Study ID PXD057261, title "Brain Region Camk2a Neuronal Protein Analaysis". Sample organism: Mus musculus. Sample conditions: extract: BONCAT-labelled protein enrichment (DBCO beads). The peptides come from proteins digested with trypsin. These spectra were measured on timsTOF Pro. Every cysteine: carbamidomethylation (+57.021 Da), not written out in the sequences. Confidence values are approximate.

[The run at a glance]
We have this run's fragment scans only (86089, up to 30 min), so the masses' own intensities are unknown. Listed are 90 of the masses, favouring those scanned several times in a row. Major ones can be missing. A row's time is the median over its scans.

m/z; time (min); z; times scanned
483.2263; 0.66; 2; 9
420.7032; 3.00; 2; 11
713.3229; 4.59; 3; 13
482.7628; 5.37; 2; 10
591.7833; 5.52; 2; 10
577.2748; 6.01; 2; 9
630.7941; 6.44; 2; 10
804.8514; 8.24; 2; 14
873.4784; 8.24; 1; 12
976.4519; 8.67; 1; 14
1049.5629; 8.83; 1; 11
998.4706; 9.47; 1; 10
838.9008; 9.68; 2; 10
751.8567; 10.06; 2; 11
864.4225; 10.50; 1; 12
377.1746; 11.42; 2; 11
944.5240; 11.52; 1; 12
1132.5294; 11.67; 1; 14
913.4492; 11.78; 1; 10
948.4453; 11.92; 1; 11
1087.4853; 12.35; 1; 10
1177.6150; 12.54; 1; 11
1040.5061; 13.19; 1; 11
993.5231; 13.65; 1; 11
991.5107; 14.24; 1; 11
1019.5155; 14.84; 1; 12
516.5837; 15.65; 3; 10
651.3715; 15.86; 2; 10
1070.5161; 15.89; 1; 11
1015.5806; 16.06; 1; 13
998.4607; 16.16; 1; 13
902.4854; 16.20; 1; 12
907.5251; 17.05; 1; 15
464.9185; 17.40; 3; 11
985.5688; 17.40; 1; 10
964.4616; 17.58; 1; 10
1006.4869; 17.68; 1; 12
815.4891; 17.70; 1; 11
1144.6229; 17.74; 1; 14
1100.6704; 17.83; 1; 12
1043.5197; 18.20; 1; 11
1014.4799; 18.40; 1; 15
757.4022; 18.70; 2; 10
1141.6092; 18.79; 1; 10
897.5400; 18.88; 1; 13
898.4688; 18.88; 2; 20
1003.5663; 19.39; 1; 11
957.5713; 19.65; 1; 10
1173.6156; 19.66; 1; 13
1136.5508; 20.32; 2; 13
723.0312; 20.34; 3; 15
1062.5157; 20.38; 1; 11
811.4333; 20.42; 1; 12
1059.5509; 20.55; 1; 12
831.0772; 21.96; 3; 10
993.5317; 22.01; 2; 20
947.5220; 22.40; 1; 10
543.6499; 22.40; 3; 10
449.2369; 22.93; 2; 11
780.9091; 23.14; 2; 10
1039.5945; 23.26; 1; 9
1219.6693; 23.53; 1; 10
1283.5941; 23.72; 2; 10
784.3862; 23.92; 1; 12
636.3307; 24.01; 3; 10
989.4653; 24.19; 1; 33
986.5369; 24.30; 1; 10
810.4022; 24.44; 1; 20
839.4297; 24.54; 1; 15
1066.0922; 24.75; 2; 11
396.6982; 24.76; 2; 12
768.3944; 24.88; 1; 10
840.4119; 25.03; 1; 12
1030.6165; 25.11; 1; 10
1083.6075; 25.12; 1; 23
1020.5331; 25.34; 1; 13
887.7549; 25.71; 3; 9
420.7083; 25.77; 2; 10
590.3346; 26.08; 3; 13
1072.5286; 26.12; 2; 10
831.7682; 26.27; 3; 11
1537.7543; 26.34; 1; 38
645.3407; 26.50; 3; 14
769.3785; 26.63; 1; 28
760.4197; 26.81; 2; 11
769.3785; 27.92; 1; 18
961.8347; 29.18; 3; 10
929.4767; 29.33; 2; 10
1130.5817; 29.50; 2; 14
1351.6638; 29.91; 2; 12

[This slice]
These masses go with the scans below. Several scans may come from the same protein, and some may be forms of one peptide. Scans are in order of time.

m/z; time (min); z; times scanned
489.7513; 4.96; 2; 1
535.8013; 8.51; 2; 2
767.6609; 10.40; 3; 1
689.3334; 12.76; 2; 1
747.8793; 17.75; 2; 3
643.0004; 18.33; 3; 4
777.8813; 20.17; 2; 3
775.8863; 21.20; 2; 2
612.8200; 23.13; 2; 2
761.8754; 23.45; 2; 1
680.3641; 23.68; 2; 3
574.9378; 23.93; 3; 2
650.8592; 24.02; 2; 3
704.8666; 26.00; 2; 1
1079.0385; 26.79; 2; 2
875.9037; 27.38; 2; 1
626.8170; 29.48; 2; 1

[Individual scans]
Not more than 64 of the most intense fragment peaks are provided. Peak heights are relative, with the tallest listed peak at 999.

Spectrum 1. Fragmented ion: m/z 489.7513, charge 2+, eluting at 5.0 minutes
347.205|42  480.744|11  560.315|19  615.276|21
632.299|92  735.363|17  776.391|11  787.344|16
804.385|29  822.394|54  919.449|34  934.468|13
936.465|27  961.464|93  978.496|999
Peak assignments: 347.21: y3 +TAR | 735.36: y7 | 822.39: y8 +S | 632.30: b6 | 804.39: b8 +TA | 615.28: b6-NH3 | 776.39: a8 | 480.74: precursor-H2O++ | 978.50: precursor
Candidate: RSSSVDTAR
Match probability: 99%
Protein: Disks large-associated protein 3 (Dlgap3, Q6PFD5)

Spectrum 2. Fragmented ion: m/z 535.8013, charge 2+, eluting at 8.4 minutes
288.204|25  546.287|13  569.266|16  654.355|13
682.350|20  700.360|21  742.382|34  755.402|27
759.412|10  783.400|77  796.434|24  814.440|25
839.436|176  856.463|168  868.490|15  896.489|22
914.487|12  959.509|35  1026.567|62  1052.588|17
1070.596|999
Peak assignments: 288.20: y2 +LR | 546.29: y4 +EE | 759.41: y6 +GR | 856.46: y7 +P | 654.36: b6 | 783.40: b7 +E | 896.49: b8 +L | 742.38: y6-NH3 | 839.44: y7-NH3 | 755.40: a7 | 868.49: a8 | 1070.60: precursor | 569.27: int(PGREE) | 682.35: int(PGREEL)
Candidate: TIPGREELR
Match probability: 99%
Protein: Disks large-associated protein 3 (Dlgap3, Q6PFD5)

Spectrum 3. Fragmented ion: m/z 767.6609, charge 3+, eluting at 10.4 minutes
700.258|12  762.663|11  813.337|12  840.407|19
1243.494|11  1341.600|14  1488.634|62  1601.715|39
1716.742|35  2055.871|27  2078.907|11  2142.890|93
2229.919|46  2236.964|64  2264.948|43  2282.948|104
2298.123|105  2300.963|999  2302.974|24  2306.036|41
Peak assignments: 840.41: y8 | 2055.87: y19 | 2142.89: y20 +S | 2229.92: y21 +S | 1243.49: b12 | 2300.96: precursor
Candidate: ASSHSTD(-h2o)LMEAMAM(ox)GSVEASYK
Match probability: 10%
Also possible: ASSHST(-h2o)DLMEAMAM(ox)GSVEASYK - 10%; ASSHS(-h2o)TDLMEAMAM(ox)GSVEASYK - 5%
Same sequence; the site is what is uncertain.
Protein: Isoform M1 of Pyruvate kinase PKM (Pkm, P52480-2), if the peptide is right

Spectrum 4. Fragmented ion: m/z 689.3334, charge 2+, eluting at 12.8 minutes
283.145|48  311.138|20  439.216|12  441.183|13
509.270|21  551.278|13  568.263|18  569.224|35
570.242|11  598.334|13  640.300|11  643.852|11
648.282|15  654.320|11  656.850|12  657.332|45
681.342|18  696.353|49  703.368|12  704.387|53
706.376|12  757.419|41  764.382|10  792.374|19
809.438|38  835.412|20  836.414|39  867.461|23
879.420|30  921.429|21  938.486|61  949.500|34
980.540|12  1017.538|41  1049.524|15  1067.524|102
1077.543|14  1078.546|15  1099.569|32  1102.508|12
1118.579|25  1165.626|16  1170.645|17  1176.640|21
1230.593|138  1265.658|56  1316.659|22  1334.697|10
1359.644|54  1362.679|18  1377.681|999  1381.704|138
Peak assignments: 439.22: y3 +YEK | 568.26: y4 +E | 696.35: y5 +K | 809.44: y6 +I | 938.49: y7 +E | 1067.52: y8 +E | 1230.59: y9 +Y | 311.14: b2 +FY | 569.22: b4 +EE | 1102.51: b8 | 1049.52: y8-H2O | 921.43: b7-H2O | 283.15: a2
Candidate: FYEEIKEYEK
Match probability: 99%
Protein: G protein-coupled receptor kinase 3 (Grk3, Q3UYH7)

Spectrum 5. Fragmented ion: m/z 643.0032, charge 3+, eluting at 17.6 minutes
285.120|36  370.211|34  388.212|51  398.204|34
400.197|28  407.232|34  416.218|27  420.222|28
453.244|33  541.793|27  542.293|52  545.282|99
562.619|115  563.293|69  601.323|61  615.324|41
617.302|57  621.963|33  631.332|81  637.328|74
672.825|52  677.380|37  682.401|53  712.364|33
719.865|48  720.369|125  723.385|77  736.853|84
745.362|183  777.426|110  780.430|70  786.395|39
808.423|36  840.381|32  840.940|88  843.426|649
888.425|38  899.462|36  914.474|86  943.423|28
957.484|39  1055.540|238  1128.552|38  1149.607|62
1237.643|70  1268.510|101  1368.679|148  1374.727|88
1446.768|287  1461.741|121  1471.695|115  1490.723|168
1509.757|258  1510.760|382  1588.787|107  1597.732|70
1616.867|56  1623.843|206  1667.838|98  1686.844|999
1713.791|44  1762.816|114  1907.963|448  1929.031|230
Peak assignments: 563.29: y4 | 777.43: y6 +TL | 914.47: y7 +H | 617.30: y10++ +DGF | 745.36: y12++ +QQ | 1588.79: y13 +V | 843.43: y14++ +P | 562.62: y14+++ | 1461.74: b13 | 545.28: y4-H2O | 672.83: y11-NH3++ | 1471.70: y12-H2O | 736.85: y12-NH3++ | 1667.84: y14-H2O | 637.33: precursor-NH3+++ | 453.24: int(PVQQ)
Candidate: QLPVQQDGFHTLPYQR
Match probability: 99%
Protein: Disks large-associated protein 3 (Dlgap3, Q6PFD5)

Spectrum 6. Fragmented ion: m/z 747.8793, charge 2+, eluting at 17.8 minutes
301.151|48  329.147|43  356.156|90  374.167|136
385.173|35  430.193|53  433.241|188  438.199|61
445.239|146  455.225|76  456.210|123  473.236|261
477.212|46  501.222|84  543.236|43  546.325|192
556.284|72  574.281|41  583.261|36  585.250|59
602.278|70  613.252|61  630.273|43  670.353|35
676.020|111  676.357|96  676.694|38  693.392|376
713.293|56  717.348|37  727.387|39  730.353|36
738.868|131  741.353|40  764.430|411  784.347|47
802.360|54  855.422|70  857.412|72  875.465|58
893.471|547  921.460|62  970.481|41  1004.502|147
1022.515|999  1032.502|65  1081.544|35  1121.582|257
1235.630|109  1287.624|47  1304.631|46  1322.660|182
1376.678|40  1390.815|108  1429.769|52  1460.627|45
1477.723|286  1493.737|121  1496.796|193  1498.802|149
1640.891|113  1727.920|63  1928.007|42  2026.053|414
Peak assignments: 433.24: y4 | 546.33: y5 +I | 693.39: y6 +F | 764.43: y7 +A | 893.47: y8 +E | 1022.52: y9 +E | 1121.58: y10 +V | 1235.63: y11 +N | 1322.66: y12 +S | 374.17: b4 | 473.24: b5 +V | 602.28: b6 +E | 802.36: b8 +EA | 875.47: y8-H2O | 1004.50: y9-H2O | 1376.68: y13-NH3 | 356.16: b4-H2O | 455.23: b5-H2O | 456.21: b5-NH3 | 585.25: b6-NH3 | 784.35: b8-H2O | 445.24: a5 | 574.28: a6 | 738.87: precursor-H2O++ | 301.15: int(SNV) | 430.19: int(SNVE)
Candidate: TASNVEEAFINTAK
Match probability: 99%
Protein: Ras-related protein Rab-2A (Rab2a, P53994)

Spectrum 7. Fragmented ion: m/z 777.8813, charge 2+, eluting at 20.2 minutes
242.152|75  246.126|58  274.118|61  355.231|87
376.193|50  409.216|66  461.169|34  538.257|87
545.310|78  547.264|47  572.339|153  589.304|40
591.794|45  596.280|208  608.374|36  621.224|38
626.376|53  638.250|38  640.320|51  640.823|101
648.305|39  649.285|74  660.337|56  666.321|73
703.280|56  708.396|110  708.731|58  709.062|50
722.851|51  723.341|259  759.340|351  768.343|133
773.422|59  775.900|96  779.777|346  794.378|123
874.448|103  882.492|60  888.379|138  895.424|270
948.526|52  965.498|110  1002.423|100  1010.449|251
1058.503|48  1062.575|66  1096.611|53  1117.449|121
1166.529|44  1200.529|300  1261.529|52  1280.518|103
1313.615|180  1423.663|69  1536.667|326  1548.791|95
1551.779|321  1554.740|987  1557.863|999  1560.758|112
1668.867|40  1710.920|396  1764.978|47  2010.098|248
Peak assignments: 409.22: y3 +SFR | 538.26: y4 +E | 666.32: y5 +Q | 723.34: y6 +G | 794.38: y7 +A | 895.42: y8 +T | 1010.45: y9 +D | 1200.53: y10 +W(kyn) | 1313.62: y11 +I | 242.15: b2 +LQ | 355.23: b3 +I | 545.31: b4 +W(kyn) | 660.34: b5 +D | 648.31: y5-H2O | 649.29: y5-NH3 | 1423.66: y12-H2O
Candidate: LQIW(kyn)DTAGQESFR
Match probability: 90%
Protein: Ras-related protein Rab-2A (Rab2a, P53994) (or a close relative)

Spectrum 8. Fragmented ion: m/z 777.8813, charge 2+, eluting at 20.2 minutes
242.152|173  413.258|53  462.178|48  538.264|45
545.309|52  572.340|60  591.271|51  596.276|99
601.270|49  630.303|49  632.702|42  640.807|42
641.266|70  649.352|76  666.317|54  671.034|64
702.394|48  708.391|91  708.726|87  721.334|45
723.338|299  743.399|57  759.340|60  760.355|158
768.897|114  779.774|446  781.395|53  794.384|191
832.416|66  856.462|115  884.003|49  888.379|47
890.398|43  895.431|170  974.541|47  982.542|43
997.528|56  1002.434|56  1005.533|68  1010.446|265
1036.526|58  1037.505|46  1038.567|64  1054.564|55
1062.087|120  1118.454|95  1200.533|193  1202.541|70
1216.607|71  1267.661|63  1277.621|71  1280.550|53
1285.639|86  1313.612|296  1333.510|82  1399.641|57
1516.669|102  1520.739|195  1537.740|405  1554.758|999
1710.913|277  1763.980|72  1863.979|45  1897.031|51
The same precursor as scan 7 and at about the same time. The peaks in common include scan 7's y4, y5, y6, y7, y8, y9, y10 and y11.
Peak assignments: 538.26: y4 | 666.32: y5 +Q | 723.34: y6 +G | 794.38: y7 +A | 895.43: y8 +T | 1010.45: y9 +D | 1200.53: y10 +W(kyn) | 1313.61: y11 +I | 721.33: y12++ +Q | 242.15: b2 +LQ | 545.31: b4 +IW(kyn) | 832.42: b7 +DTA | 1554.76: precursor
Candidate: LQIW(kyn)DTAGQESFR
Match probability: 90%
Protein: Ras-related protein Rab-2A (Rab2a, P53994) (or a close relative)

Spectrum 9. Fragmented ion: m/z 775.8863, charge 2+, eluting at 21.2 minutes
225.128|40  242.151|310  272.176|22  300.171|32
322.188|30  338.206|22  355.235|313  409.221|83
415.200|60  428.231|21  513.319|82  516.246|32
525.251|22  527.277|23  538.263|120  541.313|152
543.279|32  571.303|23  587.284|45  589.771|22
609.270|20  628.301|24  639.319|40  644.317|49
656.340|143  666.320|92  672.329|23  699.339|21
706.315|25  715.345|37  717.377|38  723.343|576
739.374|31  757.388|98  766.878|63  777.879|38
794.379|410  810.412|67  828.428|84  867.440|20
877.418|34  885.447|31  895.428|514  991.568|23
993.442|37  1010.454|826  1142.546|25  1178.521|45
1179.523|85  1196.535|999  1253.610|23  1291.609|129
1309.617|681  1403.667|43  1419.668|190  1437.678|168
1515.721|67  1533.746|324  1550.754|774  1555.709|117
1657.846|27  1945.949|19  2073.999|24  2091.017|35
Compared with scan 7, this peptide measures about 3.99 Da lighter. The peaks in common include scan 7's b3, y3, y4, y5, y6, y7, y8 and y9. Moved by the same mass: scan 7's b4 to 541.31, b5 to 656.34, y10 to 1196.54, y11 to 1309.62.
Peak assignments: 322.19: y2 +FR | 409.22: y3 +S | 538.26: y4 +E | 666.32: y5 +Q | 723.34: y6 +G | 794.38: y7 +A | 895.43: y8 +T | 1010.45: y9 +D | 1196.54: y10 +W | 1309.62: y11 +I | 1437.68: y12 +Q | 242.15: b2 +LQ | 355.24: b3 +I | 541.31: b4 +W | 656.34: b5 +D | 757.39: b6 +T | 828.43: b7 +A | 885.45: b8 +G | 1142.55: b10 +QE | 706.32: y6-NH3 | 877.42: y8-H2O | 1178.52: y10-H2O | 589.77: y10-H2O++ | 1291.61: y11-H2O | 1419.67: y12-H2O | 338.21: b3-NH3 | 639.32: b5-NH3 | 739.37: b6-H2O | 810.41: b7-H2O | 867.44: b8-H2O | 513.32: a4 | 766.88: precursor-H2O++ | 1550.75: precursor | 272.18: int(IW-CO) | 300.17: int(IW) | 415.20: int(IWD) | 428.23: int(QIW) | 516.25: int(IWDT)
Candidate: LQIWDTAGQESFR
Match probability: 99%
Protein: Ras-related protein Rab-2A (Rab2a, P53994) (or a close relative)

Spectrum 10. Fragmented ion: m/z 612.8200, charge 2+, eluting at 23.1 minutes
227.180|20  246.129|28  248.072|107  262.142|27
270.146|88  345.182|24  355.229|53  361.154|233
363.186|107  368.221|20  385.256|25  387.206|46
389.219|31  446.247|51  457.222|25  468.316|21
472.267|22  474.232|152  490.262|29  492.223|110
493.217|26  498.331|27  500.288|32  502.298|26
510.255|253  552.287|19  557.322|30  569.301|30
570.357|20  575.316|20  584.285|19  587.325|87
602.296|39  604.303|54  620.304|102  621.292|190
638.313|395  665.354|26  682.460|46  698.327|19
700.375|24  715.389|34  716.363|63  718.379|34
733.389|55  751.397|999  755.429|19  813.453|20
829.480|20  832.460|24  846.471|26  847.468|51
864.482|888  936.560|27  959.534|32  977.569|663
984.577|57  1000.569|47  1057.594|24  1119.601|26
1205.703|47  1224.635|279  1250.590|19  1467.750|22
Peak assignments: 262.14: y2 +DK | 363.19: y3 +T | 510.26: y4 +F | 638.31: y5 +Q | 751.40: y6 +L | 864.48: y7 +L | 977.57: y8 +L | 569.30: y9++ +C | 248.07: b2 +SC | 361.15: b3 +L | 474.23: b4 +L | 587.33: b5 +L | 715.39: b6 +Q | 345.18: y3-H2O | 620.30: y5-H2O | 621.29: y5-NH3 | 733.39: y6-H2O | 846.47: y7-H2O | 847.47: y7-NH3 | 1119.60: y9-H2O | 604.30: precursor-NH3++ | 1224.64: precursor | 387.21: int(CLL) | 389.22: int(LQF) | 468.32: int(LLLQ) | 490.26: int(LQFT) | 500.29: int(CLLL)
Candidate: SCLLLQFTDK
Match probability: 99%
Protein: Ras-related protein Rab-2A (Rab2a, P53994) (or a close relative)

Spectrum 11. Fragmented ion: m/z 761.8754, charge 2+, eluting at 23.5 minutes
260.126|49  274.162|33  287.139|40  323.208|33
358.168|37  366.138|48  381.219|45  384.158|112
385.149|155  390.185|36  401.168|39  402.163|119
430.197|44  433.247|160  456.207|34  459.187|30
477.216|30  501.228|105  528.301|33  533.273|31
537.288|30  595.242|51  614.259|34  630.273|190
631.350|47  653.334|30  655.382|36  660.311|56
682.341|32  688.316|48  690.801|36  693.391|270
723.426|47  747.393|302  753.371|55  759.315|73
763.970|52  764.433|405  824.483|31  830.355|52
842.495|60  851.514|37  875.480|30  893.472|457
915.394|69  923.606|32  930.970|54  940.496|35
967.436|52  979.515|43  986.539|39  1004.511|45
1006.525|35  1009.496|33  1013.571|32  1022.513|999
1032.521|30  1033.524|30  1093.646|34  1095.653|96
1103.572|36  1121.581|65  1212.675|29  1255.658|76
Peak assignments: 433.25: y4 | 693.39: y6 +FI | 764.43: y7 +A | 893.47: y8 +E | 1022.51: y9 +E | 1121.58: y10 +V | 402.16: b4 | 501.23: b5 +V | 630.27: b6 +E | 759.32: b7 +E | 830.36: b8 +A | 747.39: y7-NH3 | 1004.51: y9-H2O | 1103.57: y10-H2O | 260.13: a3
Candidate: (fo)-TASNVEEAFINTAK
Match probability: 40%
Protein: Ras-related protein Rab-2A (Rab2a, P53994), if the peptide is right

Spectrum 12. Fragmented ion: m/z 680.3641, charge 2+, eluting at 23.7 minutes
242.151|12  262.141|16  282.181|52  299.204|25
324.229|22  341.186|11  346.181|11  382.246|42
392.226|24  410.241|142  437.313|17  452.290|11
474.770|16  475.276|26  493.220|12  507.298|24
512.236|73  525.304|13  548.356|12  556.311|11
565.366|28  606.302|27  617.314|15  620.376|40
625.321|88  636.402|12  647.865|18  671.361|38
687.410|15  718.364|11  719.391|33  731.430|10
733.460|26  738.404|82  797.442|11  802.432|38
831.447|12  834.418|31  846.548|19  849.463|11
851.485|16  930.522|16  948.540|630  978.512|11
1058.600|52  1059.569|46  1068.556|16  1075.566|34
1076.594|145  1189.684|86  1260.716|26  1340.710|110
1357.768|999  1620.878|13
Peak assignments: 617.31: y4 | 718.36: y5 +T | 831.45: y6 +L | 978.51: y7 +F | 1075.57: y8 +P | 671.36: precursor-H2O++
Candidate: LGNPFLTQWQR
Match probability: 90%
Protein: G protein-coupled receptor kinase 3 (Grk3, Q3UYH7)

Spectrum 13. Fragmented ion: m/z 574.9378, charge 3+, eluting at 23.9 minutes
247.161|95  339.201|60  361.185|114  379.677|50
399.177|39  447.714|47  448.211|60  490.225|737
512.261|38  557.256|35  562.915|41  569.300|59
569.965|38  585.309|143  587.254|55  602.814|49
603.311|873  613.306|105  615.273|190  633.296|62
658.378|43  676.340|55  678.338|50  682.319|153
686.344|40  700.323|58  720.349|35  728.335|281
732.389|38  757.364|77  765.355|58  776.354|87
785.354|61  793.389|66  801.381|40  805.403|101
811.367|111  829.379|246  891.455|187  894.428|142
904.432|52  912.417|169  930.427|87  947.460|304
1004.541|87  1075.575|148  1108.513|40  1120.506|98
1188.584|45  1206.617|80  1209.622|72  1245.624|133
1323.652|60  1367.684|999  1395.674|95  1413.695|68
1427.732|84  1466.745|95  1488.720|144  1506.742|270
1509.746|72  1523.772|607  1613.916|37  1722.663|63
Peak assignments: 361.19: y3 +DAR | 490.23: y4 +E | 603.31: y5 +L | 793.39: y6 +W(kyn) | 894.43: y7 +T | 447.71: y7++ | 1245.62: y10 +HLT | 1506.74: y12 +FN | 728.34: b6 | 829.38: b7 +T | 930.43: b8 +T | 1120.51: b9 +W(kyn) | 585.31: y5-H2O | 776.35: y6-NH3 | 1488.72: y12-H2O | 811.37: b7-H2O | 912.42: b8-H2O | 399.18: int(FNH) | 512.26: int(FNHL)
Candidate: DTFNHLTTW(kyn)LEDAR
Match probability: 90%
Protein: Ras-related protein Rab-2A (Rab2a, P53994)

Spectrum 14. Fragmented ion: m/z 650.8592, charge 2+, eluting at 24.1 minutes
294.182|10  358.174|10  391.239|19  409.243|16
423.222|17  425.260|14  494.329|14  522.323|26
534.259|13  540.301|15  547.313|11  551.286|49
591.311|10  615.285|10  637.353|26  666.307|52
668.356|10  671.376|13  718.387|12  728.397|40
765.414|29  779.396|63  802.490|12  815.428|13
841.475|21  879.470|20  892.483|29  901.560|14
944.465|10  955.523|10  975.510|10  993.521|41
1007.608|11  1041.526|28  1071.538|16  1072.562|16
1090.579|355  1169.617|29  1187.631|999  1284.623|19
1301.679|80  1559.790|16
Peak assignments: 423.22: y3 +FEK | 551.29: y4 +Q | 666.31: y5 +D | 779.40: y6 +L | 892.48: y7 +L | 993.52: y8 +T | 1090.58: y9 +P | 1187.63: y10 +P | 409.24: b4 | 522.32: b5 +L | 534.26: y4-NH3 | 975.51: y8-H2O | 1072.56: y9-H2O | 1169.62: y10-H2O | 391.24: b4-H2O | 494.33: a5 | 540.30: int(PTLLD) | 637.35: int(PPTLLD) | 668.36: int(PTLLDQ)
Candidate: LPPTLLDQFEK
Match probability: 99%
Protein: Disks large-associated protein 3 (Dlgap3, Q6PFD5)

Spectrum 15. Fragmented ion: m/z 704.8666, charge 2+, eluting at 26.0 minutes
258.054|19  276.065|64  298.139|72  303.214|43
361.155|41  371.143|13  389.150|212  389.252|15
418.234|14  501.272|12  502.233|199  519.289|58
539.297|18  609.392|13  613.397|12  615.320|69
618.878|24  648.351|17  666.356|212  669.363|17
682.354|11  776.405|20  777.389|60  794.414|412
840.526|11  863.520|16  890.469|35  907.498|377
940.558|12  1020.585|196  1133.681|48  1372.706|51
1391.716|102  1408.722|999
Peak assignments: 303.21: y2 +KR | 519.29: y4 +TD | 666.36: y5 +F | 794.41: y6 +Q | 907.50: y7 +L | 1020.59: y8 +L | 1133.68: y9 +L | 276.07: b2 +(fo)-SC | 389.15: b3 +L | 502.23: b4 +L | 615.32: b5 +L | 501.27: y4-H2O | 648.35: y5-H2O | 776.41: y6-H2O | 777.39: y6-NH3 | 890.47: y7-NH3 | 258.05: b2-H2O | 371.14: b3-H2O | 361.16: a3 | 1408.72: precursor
Candidate: (fo)-SCLLLQFTDKR
Match probability: 85%
Protein: Ras-related protein Rab-2A (Rab2a, P53994) (or a close relative)

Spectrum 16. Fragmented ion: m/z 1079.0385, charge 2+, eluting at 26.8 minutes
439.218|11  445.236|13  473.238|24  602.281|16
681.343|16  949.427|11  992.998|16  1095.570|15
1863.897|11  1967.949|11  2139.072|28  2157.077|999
Relative to scan 6, the neutral mass is about 662.32 Da heavier. Shared peaks include scan 6's b5 and b6. Shifted by that mass: scan 6's y4 to 1095.57 (y9 here).
Peak assignments: 439.22: y3 +YEK | 681.34: y5 +EI | 1095.57: y9 | 993.00: y17++ | 473.24: b5 | 602.28: b6 +E | 949.43: b9 +EAF | 1967.95: y17-NH3 | 1863.90: b17-H2O | 2157.08: precursor
Candidate: TASNVEEAFINTAKEIYEK
Match probability: 90%
Protein: Ras-related protein Rab-2A (Rab2a, P53994)

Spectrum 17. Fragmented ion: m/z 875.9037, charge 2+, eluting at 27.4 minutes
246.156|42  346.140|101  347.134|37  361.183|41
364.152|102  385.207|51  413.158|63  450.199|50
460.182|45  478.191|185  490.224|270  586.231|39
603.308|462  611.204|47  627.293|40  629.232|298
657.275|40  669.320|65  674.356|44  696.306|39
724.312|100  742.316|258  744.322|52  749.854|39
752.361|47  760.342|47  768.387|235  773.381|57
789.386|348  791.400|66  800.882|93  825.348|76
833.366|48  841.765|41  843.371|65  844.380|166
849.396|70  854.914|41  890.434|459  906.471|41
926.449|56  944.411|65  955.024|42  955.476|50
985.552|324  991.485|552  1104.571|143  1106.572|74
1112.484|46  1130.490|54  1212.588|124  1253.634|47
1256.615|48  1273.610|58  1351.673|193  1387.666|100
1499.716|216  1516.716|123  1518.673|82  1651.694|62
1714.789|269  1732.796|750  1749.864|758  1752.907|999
Peak assignments: nothing assigned
Candidate: not identified

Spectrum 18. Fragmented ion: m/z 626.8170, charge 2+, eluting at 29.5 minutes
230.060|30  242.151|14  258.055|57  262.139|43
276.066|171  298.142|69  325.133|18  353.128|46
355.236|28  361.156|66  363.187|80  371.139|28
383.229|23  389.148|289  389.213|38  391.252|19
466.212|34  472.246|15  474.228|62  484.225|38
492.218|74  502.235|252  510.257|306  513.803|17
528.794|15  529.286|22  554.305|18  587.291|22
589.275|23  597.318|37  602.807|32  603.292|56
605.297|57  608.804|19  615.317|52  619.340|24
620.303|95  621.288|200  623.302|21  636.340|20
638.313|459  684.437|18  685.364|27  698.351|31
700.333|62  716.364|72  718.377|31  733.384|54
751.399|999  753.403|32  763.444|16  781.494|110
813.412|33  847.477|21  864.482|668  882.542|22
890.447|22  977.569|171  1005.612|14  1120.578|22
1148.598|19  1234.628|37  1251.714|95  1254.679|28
Against scan 10, this peptide measures about 27.99 Da heavier. The peaks in common include that scan's y2, y3, y4, y5, y6, y7 and y8. Shifted by that mass: scan 10's b2 to 276.07, b3 to 389.15, b4 to 502.24, b5 to 615.32.
Peak assignments: 262.14: y2 +DK | 363.19: y3 +T | 510.26: y4 +F | 638.31: y5 +Q | 751.40: y6 +L | 864.48: y7 +L | 977.57: y8 +L | 276.07: b2 +(fo)-SC | 389.15: b3 +L | 502.24: b4 +L | 615.32: b5 +L | 890.45: b7 +QF | 620.30: y5-H2O | 621.29: y5-NH3 | 733.38: y6-H2O | 1120.58: y9-NH3 | 258.06: b2-H2O | 371.14: b3-H2O | 484.23: b4-H2O | 361.16: a3 | 242.15: int(LQ) | 355.24: int(LLQ)
Candidate: (fo)-SCLLLQFTDK
Match probability: 85%
Also possible: S(fo)CLLLQFTDK - 5%
Same sequence; the site is what is uncertain.
Protein: Ras-related protein Rab-2A (Rab2a, P53994) (or a close relative)

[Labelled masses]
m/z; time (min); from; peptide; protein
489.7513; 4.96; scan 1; RSSSVDTAR; Dlgap3
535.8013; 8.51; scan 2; TIPGREELR; Dlgap3
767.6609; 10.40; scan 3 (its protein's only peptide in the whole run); ASSHSTD(-h2o)LMEAMAM(ox)GSVEASYK (only a guess); Pkm, if the peptide is right (rests on one peptide)
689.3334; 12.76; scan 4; FYEEIKEYEK; Grk3
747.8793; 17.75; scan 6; TASNVEEAFINTAK; Rab2a
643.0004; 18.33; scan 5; QLPVQQDGFHTLPYQR; Dlgap3
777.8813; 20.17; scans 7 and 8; LQIW(kyn)DTAGQESFR; Rab2a (or a close relative)
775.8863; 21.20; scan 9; LQIWDTAGQESFR; Rab2a (or a close relative)
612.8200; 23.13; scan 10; SCLLLQFTDK; Rab2a (or a close relative)
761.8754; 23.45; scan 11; (fo)-TASNVEEAFINTAK (only a guess); Rab2a, if the peptide is right
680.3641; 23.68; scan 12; LGNPFLTQWQR; Grk3
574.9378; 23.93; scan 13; DTFNHLTTW(kyn)LEDAR; Rab2a
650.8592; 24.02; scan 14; LPPTLLDQFEK; Dlgap3
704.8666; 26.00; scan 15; (fo)-SCLLLQFTDKR; Rab2a (or a close relative)
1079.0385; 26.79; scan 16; TASNVEEAFINTAKEIYEK; Rab2a
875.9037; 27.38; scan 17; unassigned; -
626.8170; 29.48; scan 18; (fo)-SCLLLQFTDK (site uncertain); Rab2a (or a close relative)

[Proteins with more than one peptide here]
- Scans 1, 2, 5 and 14: 4 peptides of Disks large-associated protein 3 (Dlgap3, Q6PFD5). These scans cover residues 118-144, 426-434 and 613-621 of its 977 residues.
- Scans 4 and 12: 2 peptides of G protein-coupled receptor kinase 3 (Grk3, Q3UYH7). These scans cover residues 85-94 and 568-578 of its 688 residues.
- Scans 6, 7, 8, 9, 10, 13, 15, 16 and 18: 6 peptides of Ras-related protein Rab-2A (Rab2a, P53994). These scans cover residues 20-30, 57-69, 92-105 and 152-170 of its 212 residues. 3 of the peptides could also come from a close relative. Scan 11 may belong here too.